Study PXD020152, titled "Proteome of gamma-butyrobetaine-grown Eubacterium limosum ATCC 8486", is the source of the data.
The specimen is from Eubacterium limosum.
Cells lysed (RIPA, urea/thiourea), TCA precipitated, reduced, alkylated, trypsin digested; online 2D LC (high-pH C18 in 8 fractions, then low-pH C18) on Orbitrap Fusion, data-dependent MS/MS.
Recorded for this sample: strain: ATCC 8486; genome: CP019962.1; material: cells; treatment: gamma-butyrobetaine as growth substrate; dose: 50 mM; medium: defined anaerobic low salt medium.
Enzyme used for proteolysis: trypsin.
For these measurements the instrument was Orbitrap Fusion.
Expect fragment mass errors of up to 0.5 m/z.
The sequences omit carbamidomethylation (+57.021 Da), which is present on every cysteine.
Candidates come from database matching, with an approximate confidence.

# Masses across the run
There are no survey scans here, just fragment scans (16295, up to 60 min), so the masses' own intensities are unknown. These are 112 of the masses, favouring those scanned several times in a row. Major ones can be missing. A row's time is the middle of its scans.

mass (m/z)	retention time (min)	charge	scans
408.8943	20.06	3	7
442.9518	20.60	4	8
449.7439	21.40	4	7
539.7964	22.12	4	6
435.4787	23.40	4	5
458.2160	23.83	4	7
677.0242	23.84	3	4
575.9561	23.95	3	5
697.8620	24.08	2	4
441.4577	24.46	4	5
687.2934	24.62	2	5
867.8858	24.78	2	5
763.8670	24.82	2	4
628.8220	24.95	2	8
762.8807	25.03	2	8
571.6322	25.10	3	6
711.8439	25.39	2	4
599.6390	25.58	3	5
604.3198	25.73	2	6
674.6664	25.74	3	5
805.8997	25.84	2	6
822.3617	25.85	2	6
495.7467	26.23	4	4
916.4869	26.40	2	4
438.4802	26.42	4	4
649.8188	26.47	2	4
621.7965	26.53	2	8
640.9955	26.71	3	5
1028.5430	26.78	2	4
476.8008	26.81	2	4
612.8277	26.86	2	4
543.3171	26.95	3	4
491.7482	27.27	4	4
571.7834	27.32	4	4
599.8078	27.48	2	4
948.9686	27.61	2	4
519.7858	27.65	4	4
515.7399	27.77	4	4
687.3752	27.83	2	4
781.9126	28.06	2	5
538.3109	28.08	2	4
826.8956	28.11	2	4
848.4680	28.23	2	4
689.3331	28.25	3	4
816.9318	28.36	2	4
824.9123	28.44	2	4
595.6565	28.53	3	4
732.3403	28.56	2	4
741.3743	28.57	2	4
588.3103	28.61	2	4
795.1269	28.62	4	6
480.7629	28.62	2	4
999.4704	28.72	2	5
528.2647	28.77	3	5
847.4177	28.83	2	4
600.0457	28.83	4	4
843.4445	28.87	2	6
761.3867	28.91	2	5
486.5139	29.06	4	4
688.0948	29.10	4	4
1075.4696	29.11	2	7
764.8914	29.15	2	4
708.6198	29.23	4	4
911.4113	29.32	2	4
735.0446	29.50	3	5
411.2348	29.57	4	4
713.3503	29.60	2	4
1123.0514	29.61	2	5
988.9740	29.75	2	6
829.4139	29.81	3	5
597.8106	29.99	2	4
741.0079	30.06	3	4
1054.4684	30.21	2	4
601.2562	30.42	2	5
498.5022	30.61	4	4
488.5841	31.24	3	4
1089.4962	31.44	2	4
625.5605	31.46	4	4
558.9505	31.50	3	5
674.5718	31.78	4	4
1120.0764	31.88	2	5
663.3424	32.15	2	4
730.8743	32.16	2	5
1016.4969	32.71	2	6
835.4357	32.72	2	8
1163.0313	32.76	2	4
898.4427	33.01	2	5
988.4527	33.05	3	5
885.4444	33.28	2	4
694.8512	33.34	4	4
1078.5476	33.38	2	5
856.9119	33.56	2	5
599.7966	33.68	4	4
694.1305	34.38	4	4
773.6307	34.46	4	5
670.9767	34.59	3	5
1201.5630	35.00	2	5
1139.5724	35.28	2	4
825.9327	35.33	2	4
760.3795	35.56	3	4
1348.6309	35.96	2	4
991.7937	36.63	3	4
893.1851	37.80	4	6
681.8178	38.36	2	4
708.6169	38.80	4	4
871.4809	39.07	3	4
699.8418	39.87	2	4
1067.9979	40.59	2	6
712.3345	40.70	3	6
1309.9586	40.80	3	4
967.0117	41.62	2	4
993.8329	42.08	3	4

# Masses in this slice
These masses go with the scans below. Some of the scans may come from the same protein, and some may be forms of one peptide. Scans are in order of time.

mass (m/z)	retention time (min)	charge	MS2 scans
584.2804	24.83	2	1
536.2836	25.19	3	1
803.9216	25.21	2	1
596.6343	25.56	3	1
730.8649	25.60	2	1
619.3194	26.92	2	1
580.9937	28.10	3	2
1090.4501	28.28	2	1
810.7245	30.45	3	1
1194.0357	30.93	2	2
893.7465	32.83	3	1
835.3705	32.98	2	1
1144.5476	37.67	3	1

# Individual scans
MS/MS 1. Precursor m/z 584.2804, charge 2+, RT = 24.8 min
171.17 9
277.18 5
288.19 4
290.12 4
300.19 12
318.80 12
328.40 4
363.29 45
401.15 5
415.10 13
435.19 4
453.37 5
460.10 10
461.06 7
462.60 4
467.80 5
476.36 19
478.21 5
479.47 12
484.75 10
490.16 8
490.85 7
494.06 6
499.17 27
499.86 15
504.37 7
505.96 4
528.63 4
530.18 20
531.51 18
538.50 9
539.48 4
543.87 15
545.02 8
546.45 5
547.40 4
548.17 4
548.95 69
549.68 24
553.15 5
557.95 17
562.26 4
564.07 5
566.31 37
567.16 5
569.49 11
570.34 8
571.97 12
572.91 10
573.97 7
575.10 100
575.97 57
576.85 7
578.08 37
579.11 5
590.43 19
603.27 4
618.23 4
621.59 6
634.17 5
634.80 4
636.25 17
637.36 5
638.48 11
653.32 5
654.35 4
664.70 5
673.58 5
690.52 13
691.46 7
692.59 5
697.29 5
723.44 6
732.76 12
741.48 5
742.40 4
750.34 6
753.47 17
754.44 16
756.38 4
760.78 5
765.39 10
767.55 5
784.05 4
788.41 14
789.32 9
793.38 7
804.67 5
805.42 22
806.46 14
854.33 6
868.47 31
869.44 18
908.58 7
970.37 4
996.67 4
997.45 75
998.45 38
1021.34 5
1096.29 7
Matched peaks:
mz,ion
363.29,y3+
476.36,y4+
590.43,y5+
753.47,y6+
868.47,y7+
997.45,y8+
171.17,b2+
300.19,b3+
415.10,b4+
805.42,b7+
788.41,b7-NH3+
575.10,p-H2O++
789.32,b7-NH3+ isotope
806.46,b7+ isotope
869.44,y7+ isotope
998.45,y8+ isotope
Likeliest peptide: GIEDYNISEK
Estimated confidence: confident, 99%
Protein: Isoprenyl transferase (B2M23_15015, A0AAC9QW86)

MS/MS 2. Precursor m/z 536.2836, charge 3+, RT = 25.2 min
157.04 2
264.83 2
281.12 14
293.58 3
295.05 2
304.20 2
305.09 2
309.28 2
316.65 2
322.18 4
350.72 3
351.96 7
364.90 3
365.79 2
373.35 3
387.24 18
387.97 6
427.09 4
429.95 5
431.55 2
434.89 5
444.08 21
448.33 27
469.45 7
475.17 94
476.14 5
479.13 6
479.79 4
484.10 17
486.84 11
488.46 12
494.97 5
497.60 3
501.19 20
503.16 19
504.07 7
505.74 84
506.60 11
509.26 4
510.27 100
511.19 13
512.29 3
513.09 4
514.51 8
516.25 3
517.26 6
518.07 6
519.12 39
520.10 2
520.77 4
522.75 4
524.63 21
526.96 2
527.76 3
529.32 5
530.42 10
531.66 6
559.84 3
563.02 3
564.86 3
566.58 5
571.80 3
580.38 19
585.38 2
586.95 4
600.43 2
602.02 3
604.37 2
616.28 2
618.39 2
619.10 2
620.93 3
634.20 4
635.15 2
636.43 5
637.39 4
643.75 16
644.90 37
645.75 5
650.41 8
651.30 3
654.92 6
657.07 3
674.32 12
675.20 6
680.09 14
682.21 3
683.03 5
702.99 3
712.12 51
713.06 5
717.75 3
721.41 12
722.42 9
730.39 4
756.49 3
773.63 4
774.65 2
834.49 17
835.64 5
Matched peaks:
mz,ion
448.33,y4+
650.41,y6+
721.41,y7+
834.49,y8+
643.75,y12++
712.12,y13++
475.17,y13+++
322.18,b3+
636.43,b6+
387.24,b7++
444.08,b8++
580.38,b11++
674.32,b13++
530.42,p-H2O+++
651.30,y6+ isotope
835.64,y8+ isotope
Likeliest peptide: ALHNTVHLASDMGIK
Estimated confidence: confident, 99%
Protein: Isoprenyl transferase (B2M23_15015, A0AAC9QW86)

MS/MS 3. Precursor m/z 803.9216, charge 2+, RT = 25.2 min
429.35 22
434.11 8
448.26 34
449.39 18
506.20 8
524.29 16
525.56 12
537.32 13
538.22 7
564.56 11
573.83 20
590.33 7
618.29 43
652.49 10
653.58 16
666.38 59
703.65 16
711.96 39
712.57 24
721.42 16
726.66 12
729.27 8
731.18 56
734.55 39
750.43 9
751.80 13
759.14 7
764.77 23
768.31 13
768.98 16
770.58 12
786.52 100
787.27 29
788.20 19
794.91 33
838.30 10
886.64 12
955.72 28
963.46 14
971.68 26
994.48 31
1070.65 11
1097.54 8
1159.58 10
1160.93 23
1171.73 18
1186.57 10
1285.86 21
The same neutral mass as scan 2, in a different charge state and at about the same time. Recurring here: that scan's y4+, y7+ and y13++.
Matched peaks:
mz,ion
448.26,y4+
721.42,y7+
971.68,y9+
1070.65,y10+
1171.73,y11+
1285.86,y12+
711.96,y13++
537.32,b5+
886.64,b8+
1159.58,b11+
731.18,b14++
618.29,b6-H2O+
794.91,p-H2O++
Likeliest peptide: ALHNTVHLASDMGIK
Estimated confidence: confident, 99%
Protein: Isoprenyl transferase (B2M23_15015, A0AAC9QW86)

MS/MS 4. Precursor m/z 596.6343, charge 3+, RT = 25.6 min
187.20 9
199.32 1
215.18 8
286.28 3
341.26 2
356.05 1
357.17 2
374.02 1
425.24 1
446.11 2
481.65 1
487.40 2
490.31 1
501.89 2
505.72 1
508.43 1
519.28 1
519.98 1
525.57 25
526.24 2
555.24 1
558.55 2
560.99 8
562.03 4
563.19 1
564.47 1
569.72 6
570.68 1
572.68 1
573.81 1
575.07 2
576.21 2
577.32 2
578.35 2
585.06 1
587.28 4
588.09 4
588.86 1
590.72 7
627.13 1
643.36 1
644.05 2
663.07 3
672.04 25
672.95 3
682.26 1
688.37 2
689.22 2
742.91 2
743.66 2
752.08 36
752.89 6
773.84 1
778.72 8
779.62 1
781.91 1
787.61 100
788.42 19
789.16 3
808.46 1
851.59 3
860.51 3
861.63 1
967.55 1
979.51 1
Matched peaks:
mz,ion
672.04,y13++
752.08,y14++
787.61,y15++
525.57,y15+++
215.18,b2+
286.28,b3+
187.20,a2+
590.72,p-H2O+++
Likeliest peptide: TLACGTGTCATVAVLHR
Estimated confidence: fairly confident, 90%
Protein: Diaminopimelate epimerase (dapF, A0AAC9QUD1)

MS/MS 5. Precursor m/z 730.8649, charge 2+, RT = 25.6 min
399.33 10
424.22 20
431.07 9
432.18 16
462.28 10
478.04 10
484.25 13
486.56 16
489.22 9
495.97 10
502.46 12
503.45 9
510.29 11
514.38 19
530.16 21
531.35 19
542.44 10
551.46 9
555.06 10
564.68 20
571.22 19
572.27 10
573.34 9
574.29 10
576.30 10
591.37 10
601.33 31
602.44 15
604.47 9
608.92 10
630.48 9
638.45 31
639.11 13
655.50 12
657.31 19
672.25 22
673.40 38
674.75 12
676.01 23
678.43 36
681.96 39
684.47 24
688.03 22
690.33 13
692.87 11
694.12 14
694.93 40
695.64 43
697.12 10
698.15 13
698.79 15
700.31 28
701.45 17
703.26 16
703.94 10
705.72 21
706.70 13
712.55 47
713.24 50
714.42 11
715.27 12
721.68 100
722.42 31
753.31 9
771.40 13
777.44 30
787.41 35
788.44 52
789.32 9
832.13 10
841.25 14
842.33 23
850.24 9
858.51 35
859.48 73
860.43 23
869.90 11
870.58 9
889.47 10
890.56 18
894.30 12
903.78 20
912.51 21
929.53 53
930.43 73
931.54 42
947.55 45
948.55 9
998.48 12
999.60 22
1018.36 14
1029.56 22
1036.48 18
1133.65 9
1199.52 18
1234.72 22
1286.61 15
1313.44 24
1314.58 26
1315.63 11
Matched peaks:
mz,ion
462.28,y4+
591.37,y5+
777.44,y7+
890.56,y8+
947.55,y9+
1018.36,y10+
1133.65,y11+
1234.72,y12+
514.38,b5+
571.22,b6+
684.47,b7+
870.58,b9+
999.60,b10+
1286.61,b13+
721.68,p-H2O++
948.55,y9+ isotope
Likeliest peptide: IITDAGLDAESEAR
Estimated confidence: confident, 99%
Protein: DeoR/GlpR family DNA-binding transcription regulator (B2M23_14765, A0AAC9W575)

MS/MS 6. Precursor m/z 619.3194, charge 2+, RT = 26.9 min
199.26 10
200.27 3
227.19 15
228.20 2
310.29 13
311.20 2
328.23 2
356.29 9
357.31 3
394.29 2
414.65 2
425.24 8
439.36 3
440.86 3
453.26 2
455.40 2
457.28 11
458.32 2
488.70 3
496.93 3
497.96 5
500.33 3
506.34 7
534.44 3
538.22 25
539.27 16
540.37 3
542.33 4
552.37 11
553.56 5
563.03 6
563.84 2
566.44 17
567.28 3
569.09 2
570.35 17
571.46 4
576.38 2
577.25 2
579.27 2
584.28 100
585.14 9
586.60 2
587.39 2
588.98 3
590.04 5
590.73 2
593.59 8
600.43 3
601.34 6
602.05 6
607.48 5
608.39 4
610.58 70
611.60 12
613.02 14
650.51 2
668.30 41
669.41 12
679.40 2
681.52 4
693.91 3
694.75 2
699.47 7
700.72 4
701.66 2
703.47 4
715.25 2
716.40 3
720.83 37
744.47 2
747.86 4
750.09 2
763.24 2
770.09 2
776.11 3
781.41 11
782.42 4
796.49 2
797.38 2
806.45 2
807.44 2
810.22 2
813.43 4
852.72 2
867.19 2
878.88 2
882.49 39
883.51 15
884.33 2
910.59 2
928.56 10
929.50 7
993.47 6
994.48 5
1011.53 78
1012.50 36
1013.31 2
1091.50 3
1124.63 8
Matched peaks:
mz,ion
310.29,y2+
425.24,y3+
539.27,y4+
668.30,y5+
781.41,y6+
882.49,y7+
1011.53,y8+
506.34,y8++
1124.63,y9+
227.19,b2+
356.29,b3+
457.28,b4+
570.35,b5+
699.47,b6+
813.43,b7+
928.56,b8+
1091.50,b9+
993.47,y8-H2O+
439.36,b4-H2O+
552.37,b5-H2O+
681.52,b6-H2O+
199.26,a2+
328.23,a3+
610.58,p-H2O++
357.31,b3+ isotope
458.32,b4+ isotope
540.37,y4+ isotope
553.56,b5-H2O+ isotope
571.46,b5+ isotope
669.41,y5+ isotope
782.42,y6+ isotope
883.51,y7+ isotope
929.50,b8+ isotope
1012.50,y8+ isotope
Likeliest peptide: ILETLENDYK
Estimated confidence: confident, 99%
Protein: Sel1 repeat family protein (B2M23_07945, A0AAC9QTT3)

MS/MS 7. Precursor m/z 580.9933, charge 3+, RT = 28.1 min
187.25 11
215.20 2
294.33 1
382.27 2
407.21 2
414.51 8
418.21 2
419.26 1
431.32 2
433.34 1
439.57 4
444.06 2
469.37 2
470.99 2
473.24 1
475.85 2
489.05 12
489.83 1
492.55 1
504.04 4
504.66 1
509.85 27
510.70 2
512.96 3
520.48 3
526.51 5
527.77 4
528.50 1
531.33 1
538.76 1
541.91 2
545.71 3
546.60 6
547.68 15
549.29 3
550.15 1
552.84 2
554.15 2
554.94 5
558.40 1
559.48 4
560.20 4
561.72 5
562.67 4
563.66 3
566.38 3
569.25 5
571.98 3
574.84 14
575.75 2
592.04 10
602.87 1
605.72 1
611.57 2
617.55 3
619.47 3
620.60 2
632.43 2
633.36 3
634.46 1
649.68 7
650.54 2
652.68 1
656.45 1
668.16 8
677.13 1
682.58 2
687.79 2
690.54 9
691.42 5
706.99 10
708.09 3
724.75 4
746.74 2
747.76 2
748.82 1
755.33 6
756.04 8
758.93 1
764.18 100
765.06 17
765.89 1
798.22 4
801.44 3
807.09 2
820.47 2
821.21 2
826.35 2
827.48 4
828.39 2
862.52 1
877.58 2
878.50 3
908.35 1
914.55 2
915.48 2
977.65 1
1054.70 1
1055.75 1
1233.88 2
Matched peaks:
mz,ion
407.21,y3+
520.48,y4+
619.47,y5+
690.54,y6+
827.48,y7+
414.51,y7++
592.04,y10++
649.68,y11++
706.99,y12++
764.18,y13++
509.85,y13+++
547.68,y14+++
215.20,b2+
559.48,b5+
801.44,b7+
914.55,b8+
668.16,b12++
724.75,b13++
798.22,b14++
187.25,a2+
691.42,y6+ isotope
828.39,y7+ isotope
Likeliest peptide: TLNDDKNIHAVLIFK
Estimated confidence: fairly confident, 90%
Also possible: VLLSDSSKFGRVSFAK - doubtful, 5%
Protein: Bifunctional protein FolD (folD, A0AAC9QSF5)

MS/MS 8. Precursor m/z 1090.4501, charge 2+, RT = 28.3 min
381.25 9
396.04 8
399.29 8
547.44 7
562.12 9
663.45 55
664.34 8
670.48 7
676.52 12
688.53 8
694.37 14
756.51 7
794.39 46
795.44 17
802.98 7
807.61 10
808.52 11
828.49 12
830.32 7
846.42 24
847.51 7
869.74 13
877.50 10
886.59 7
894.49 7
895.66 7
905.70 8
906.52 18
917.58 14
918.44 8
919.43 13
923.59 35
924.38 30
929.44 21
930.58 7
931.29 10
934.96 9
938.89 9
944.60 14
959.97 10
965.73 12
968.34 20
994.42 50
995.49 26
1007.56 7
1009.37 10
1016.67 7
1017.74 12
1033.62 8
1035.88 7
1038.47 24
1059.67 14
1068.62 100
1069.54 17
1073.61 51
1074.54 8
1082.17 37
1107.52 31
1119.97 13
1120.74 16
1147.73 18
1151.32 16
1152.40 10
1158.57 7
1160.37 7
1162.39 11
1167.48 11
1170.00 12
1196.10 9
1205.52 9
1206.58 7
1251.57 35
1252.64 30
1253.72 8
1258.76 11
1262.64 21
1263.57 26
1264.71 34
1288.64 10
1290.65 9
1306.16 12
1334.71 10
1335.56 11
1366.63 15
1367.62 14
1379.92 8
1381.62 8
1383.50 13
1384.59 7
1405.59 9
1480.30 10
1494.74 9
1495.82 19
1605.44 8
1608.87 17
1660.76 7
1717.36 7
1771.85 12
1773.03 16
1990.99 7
Matched peaks:
mz,ion
663.45,y6+
794.39,y7+
923.59,y8+
994.42,y9+
1107.52,y10+
1251.57,y12+
1366.63,y13+
1494.74,y14+
1608.87,y15+
1771.85,y16+
886.59,y16++
929.44,b7+
1073.61,b9+
906.52,y8-NH3+
1660.76,b14-NH3+
381.25,a3+
1158.57,a10+
968.34,b8-H2O+ or y17++
664.34,y6+ isotope
795.44,y7+ isotope
930.58,b7+ isotope
995.49,y9+ isotope
1074.54,b9+ isotope
1252.64,y12+ isotope
1367.62,y13+ isotope
1773.03,y16+ isotope
Likeliest peptide: MNYYNQDGSIAEMCGN(deam)GVR
Estimated confidence: fairly confident, 95%
Protein: Diaminopimelate epimerase (dapF, A0AAC9QUD1)

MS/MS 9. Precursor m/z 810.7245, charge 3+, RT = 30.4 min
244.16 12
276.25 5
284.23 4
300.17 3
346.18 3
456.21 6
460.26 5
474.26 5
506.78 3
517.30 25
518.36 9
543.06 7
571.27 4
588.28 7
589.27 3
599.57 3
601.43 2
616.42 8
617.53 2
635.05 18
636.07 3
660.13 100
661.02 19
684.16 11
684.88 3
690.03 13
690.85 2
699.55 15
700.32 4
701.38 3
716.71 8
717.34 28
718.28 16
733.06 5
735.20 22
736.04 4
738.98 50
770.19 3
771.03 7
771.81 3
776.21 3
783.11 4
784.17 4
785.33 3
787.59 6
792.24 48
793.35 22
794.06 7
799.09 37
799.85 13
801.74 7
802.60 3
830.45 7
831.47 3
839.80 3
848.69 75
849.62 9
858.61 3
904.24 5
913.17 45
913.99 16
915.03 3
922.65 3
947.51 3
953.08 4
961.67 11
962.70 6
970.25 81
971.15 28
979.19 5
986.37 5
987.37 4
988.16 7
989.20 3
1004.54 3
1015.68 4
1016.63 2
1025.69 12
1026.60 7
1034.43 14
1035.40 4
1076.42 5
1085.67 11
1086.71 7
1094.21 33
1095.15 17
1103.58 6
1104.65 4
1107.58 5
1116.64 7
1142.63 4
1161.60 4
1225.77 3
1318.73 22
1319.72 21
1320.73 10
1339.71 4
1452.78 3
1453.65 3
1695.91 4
Matched peaks:
mz,ion
244.16,y2+
456.21,y4+
947.51,y8+
599.57,y10++
635.05,y11++
699.55,y12++
792.24,y14++
1695.91,y15+
848.69,y15++
913.17,y16++
970.25,y17++
1034.43,y18++
690.03,y18+++
1107.58,y19++
738.98,y19+++
517.30,b9++
988.16,b17++
1094.21,b19++
346.18,b3-H2O+
588.28,b5-H2O+
717.34,b6-H2O+
830.45,b7-H2O+
735.20,b6+ or y13++
831.47,b7-H2O+ isotope
Likeliest peptide: ESFQNELNAEAIHYNTLPDPK
Estimated confidence: confident, 99%
Protein: Sel1 repeat family protein (B2M23_07945, A0AAC9QTT3)

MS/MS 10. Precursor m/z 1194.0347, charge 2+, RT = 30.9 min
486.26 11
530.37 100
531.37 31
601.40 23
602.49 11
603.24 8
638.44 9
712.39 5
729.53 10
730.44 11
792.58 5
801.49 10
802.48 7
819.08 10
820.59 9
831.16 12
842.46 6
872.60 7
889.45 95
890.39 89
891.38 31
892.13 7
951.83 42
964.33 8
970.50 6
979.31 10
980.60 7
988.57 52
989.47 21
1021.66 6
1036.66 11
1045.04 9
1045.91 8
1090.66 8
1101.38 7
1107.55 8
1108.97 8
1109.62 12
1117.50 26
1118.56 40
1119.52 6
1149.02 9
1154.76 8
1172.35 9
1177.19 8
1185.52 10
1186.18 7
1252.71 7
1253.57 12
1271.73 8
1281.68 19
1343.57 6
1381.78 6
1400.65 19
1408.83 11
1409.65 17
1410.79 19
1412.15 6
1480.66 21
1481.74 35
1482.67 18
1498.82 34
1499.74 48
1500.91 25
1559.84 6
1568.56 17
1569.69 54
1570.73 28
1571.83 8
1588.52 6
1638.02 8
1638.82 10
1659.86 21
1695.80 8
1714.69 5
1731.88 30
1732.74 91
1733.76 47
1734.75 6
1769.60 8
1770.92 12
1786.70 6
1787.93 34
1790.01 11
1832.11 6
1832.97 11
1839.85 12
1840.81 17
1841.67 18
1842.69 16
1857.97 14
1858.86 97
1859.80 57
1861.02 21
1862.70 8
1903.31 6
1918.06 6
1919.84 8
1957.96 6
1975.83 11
Matched peaks:
mz,ion
530.37,y4+
601.40,y5+
729.53,y6+
889.45,y7+
988.57,y8+
1117.50,y9+
1408.83,y11+
1731.88,y13+
1107.55,b10+
1498.82,b13+
1857.97,b16+
712.39,y6-NH3+
872.60,y7-NH3+
970.50,y8-H2O+
1714.69,y13-NH3+
1957.96,y16-NH3+
638.44,b7-H2O+
801.49,b8-H2O+
1090.66,b10-NH3+
1252.71,b11-H2O+
1253.57,b11-NH3+
1381.78,b12-H2O+
1481.74,b13-NH3+
1839.85,b16-H2O+
1840.81,b16-NH3+
531.37,y4+ isotope
602.49,y5+ isotope
989.47,y8+ isotope
1482.67,b13-NH3+ isotope
1841.67,b16-NH3+ isotope
Likeliest peptide: GIELGSVYCQYEVCQAPEER
Estimated confidence: confident, 99%
Protein: Sel1 repeat family protein (B2M23_07945, A0AAC9QTT3)

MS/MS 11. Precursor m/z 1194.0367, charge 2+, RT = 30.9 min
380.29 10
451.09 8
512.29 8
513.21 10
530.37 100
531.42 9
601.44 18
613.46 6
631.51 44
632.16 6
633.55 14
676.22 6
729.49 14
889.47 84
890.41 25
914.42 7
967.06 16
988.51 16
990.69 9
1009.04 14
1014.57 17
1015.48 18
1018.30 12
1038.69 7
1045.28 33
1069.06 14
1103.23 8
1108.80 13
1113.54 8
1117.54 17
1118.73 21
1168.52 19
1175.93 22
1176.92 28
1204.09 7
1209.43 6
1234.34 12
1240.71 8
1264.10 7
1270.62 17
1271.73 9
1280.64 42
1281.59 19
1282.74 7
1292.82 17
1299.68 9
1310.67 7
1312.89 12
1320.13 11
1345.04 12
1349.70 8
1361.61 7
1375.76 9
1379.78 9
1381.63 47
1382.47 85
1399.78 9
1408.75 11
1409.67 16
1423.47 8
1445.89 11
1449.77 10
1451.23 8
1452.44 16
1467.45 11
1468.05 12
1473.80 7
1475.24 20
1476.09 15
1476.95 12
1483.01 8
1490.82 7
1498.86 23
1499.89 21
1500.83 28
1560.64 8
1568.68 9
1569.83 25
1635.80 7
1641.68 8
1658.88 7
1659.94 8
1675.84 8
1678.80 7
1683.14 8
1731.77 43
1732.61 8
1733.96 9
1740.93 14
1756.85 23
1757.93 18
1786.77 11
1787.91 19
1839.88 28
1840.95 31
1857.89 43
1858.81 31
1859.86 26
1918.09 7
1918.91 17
The same precursor as scan 10 and at about the same time. Recurring here: scan 10's y4+, y5+, y6+, y7+, y8+, y9+, y11+ and y13+.
Matched peaks:
mz,ion
530.37,y4+
601.44,y5+
729.49,y6+
889.47,y7+
988.51,y8+
1117.54,y9+
1280.64,y10+
1408.75,y11+
1568.68,y12+
1731.77,y13+
1270.62,b11+
1399.78,b12+
1498.86,b13+
1658.88,b14+
1786.77,b15+
1857.89,b16+
512.29,y4-H2O+
1381.63,b12-H2O+
1641.68,b14-NH3+
1839.88,b16-H2O+
531.42,y4+ isotope
890.41,y7+ isotope
1271.73,b11+ isotope
1281.59,y10+ isotope
1499.89,b13+ isotope
1659.94,b14+ isotope
1732.61,y13+ isotope
1840.95,b16-H2O+ isotope
1858.81,b16+ isotope
Likeliest peptide: GIELGSVYCQYEVCQAPEER
Estimated confidence: confident, 99%
Protein: Sel1 repeat family protein (B2M23_07945, A0AAC9QTT3)

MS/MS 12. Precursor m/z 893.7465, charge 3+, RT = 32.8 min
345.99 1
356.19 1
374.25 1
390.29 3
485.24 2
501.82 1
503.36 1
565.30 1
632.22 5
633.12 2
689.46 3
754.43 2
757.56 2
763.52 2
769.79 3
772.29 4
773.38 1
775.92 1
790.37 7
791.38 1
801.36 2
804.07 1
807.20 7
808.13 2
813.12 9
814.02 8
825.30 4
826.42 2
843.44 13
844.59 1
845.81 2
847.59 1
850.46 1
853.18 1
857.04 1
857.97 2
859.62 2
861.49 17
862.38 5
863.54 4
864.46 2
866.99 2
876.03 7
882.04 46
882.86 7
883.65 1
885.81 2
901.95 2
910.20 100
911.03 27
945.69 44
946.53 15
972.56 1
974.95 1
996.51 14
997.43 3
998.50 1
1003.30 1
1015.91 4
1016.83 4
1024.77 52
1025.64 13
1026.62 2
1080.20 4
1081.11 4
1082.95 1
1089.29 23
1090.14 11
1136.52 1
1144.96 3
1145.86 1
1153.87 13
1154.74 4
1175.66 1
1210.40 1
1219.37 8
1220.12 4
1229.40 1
Matched peaks:
mz,ion
910.20,y16++
945.69,y17++
1024.77,y19++
1089.29,y20++
1153.87,y21++
1219.37,y22++
813.12,y22+++
632.22,b5+
790.37,b7+
772.29,b7-H2O+
843.44,b8-H2O+
861.49,b8+ or y15++
633.12,b5+ isotope
773.38,b7-H2O+ isotope
791.38,b7+ isotope
844.59,b8-H2O+ isotope
Likeliest peptide: EIMEEGTAPGDVTEEMISAHLYTR
Estimated confidence: fairly confident, 90%
Protein: Isoprenyl transferase (B2M23_15015, A0AAC9QW86)

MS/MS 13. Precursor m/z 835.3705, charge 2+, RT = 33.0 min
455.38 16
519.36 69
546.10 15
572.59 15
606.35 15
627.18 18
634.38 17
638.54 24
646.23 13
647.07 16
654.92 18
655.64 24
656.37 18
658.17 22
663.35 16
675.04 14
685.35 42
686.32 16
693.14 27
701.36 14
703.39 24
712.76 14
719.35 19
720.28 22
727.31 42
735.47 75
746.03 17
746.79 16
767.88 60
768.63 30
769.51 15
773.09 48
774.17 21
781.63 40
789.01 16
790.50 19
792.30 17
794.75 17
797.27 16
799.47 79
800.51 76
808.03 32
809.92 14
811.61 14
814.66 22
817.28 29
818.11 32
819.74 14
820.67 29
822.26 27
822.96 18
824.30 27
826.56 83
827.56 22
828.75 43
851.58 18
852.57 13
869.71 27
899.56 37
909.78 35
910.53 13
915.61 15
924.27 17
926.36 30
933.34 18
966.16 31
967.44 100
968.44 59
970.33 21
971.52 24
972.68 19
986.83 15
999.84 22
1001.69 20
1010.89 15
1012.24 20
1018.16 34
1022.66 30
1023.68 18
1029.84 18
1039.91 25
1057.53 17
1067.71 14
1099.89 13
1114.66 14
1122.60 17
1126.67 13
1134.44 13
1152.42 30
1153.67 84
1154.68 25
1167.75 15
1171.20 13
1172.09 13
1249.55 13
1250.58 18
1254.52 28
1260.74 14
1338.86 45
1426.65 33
Matched peaks: none
Likeliest peptide: unassigned

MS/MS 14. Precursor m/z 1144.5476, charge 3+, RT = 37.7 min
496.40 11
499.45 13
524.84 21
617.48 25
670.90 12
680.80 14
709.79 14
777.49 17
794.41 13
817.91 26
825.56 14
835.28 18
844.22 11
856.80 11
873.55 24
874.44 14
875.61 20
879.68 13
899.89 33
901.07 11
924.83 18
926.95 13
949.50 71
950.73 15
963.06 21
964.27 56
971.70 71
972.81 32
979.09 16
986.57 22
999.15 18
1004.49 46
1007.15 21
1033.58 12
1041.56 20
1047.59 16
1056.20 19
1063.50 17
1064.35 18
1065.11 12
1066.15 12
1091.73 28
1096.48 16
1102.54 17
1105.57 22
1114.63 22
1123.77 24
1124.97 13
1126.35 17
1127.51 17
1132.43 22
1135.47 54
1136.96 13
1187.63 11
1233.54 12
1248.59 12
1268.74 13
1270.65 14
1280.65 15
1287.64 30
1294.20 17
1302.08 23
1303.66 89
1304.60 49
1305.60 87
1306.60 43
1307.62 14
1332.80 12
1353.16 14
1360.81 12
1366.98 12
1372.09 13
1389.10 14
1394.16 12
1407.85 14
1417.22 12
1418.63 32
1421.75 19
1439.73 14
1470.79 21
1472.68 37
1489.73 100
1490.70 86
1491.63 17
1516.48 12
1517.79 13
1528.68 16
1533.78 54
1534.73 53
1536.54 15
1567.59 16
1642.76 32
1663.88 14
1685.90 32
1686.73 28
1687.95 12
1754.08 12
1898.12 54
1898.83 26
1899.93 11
Matched peaks:
mz,ion
617.48,y5+
777.49,y6+
1135.47,y9+
1248.59,y10+
1305.60,y11+
1418.63,y12+
1533.78,y13+
873.55,y15++
971.70,y17++
1041.56,b10+
1303.66,b12+
1360.81,b13+
1489.73,b14+
1685.90,b16+
899.89,b17++
1898.12,b18+
949.50,b18++
1007.15,b19++
1063.50,b20++
1270.65,b24++
1407.85,b26++
1528.68,b28++
1642.76,b30++
1287.64,y11-H2O+
1472.68,b14-NH3+
1304.60,b12+ isotope
1306.60,y11+ isotope
1490.70,b14+ isotope
1534.73,y13+ isotope
1686.73,b16+ isotope
Likeliest peptide: VGCLLNDGPDYVGEPVLVDIGIDENCIENNK at M+1
Estimated confidence: fairly confident, 90%
Protein: Bifunctional NAD(P)H-hydrate repair enzyme (nnrD, A0AAC9QYA6)

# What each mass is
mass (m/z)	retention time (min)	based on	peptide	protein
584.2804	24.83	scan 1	GIEDYNISEK	Isoprenyl transferase (A0AAC9QW86)
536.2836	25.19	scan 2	ALHNTVHLASDMGIK	Isoprenyl transferase (A0AAC9QW86)
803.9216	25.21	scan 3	ALHNTVHLASDMGIK	Isoprenyl transferase (A0AAC9QW86)
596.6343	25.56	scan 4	TLACGTGTCATVAVLHR	dapF
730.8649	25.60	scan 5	IITDAGLDAESEAR	DeoR/GlpR family DNA-binding transcription regulator (A0AAC9W575)
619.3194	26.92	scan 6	ILETLENDYK	Sel1 repeat family protein (A0AAC9QTT3)
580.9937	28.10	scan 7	TLNDDKNIHAVLIFK	folD
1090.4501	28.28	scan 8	MNYYNQDGSIAEMCGN(deam)GVR	dapF
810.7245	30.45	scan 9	ESFQNELNAEAIHYNTLPDPK	Sel1 repeat family protein (A0AAC9QTT3)
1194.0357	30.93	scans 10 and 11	GIELGSVYCQYEVCQAPEER	Sel1 repeat family protein (A0AAC9QTT3)
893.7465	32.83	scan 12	EIMEEGTAPGDVTEEMISAHLYTR	Isoprenyl transferase (A0AAC9QW86)
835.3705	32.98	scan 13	unknown	-
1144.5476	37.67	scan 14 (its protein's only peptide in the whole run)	VGCLLNDGPDYVGEPVLVDIGIDENCIENNK at M+1	nnrD (rests on one peptide)

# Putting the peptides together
- Scans 1, 2, 3 and 12: 3 peptides of Isoprenyl transferase (B2M23_15015, A0AAC9QW86). These scans cover residues 2-11, 45-59 and 153-176 of its 238 residues.
- Scans 4 and 8: 2 peptides of Diaminopimelate epimerase (dapF, A0AAC9QUD1). These scans cover residues 58-76 and 218-234 of its 292 residues.
- Scans 6, 9, 10 and 11: 3 peptides of Sel1 repeat family protein (B2M23_07945, A0AAC9QTT3). These scans cover residues 83-92, 108-128 and 262-281 of its 337 residues.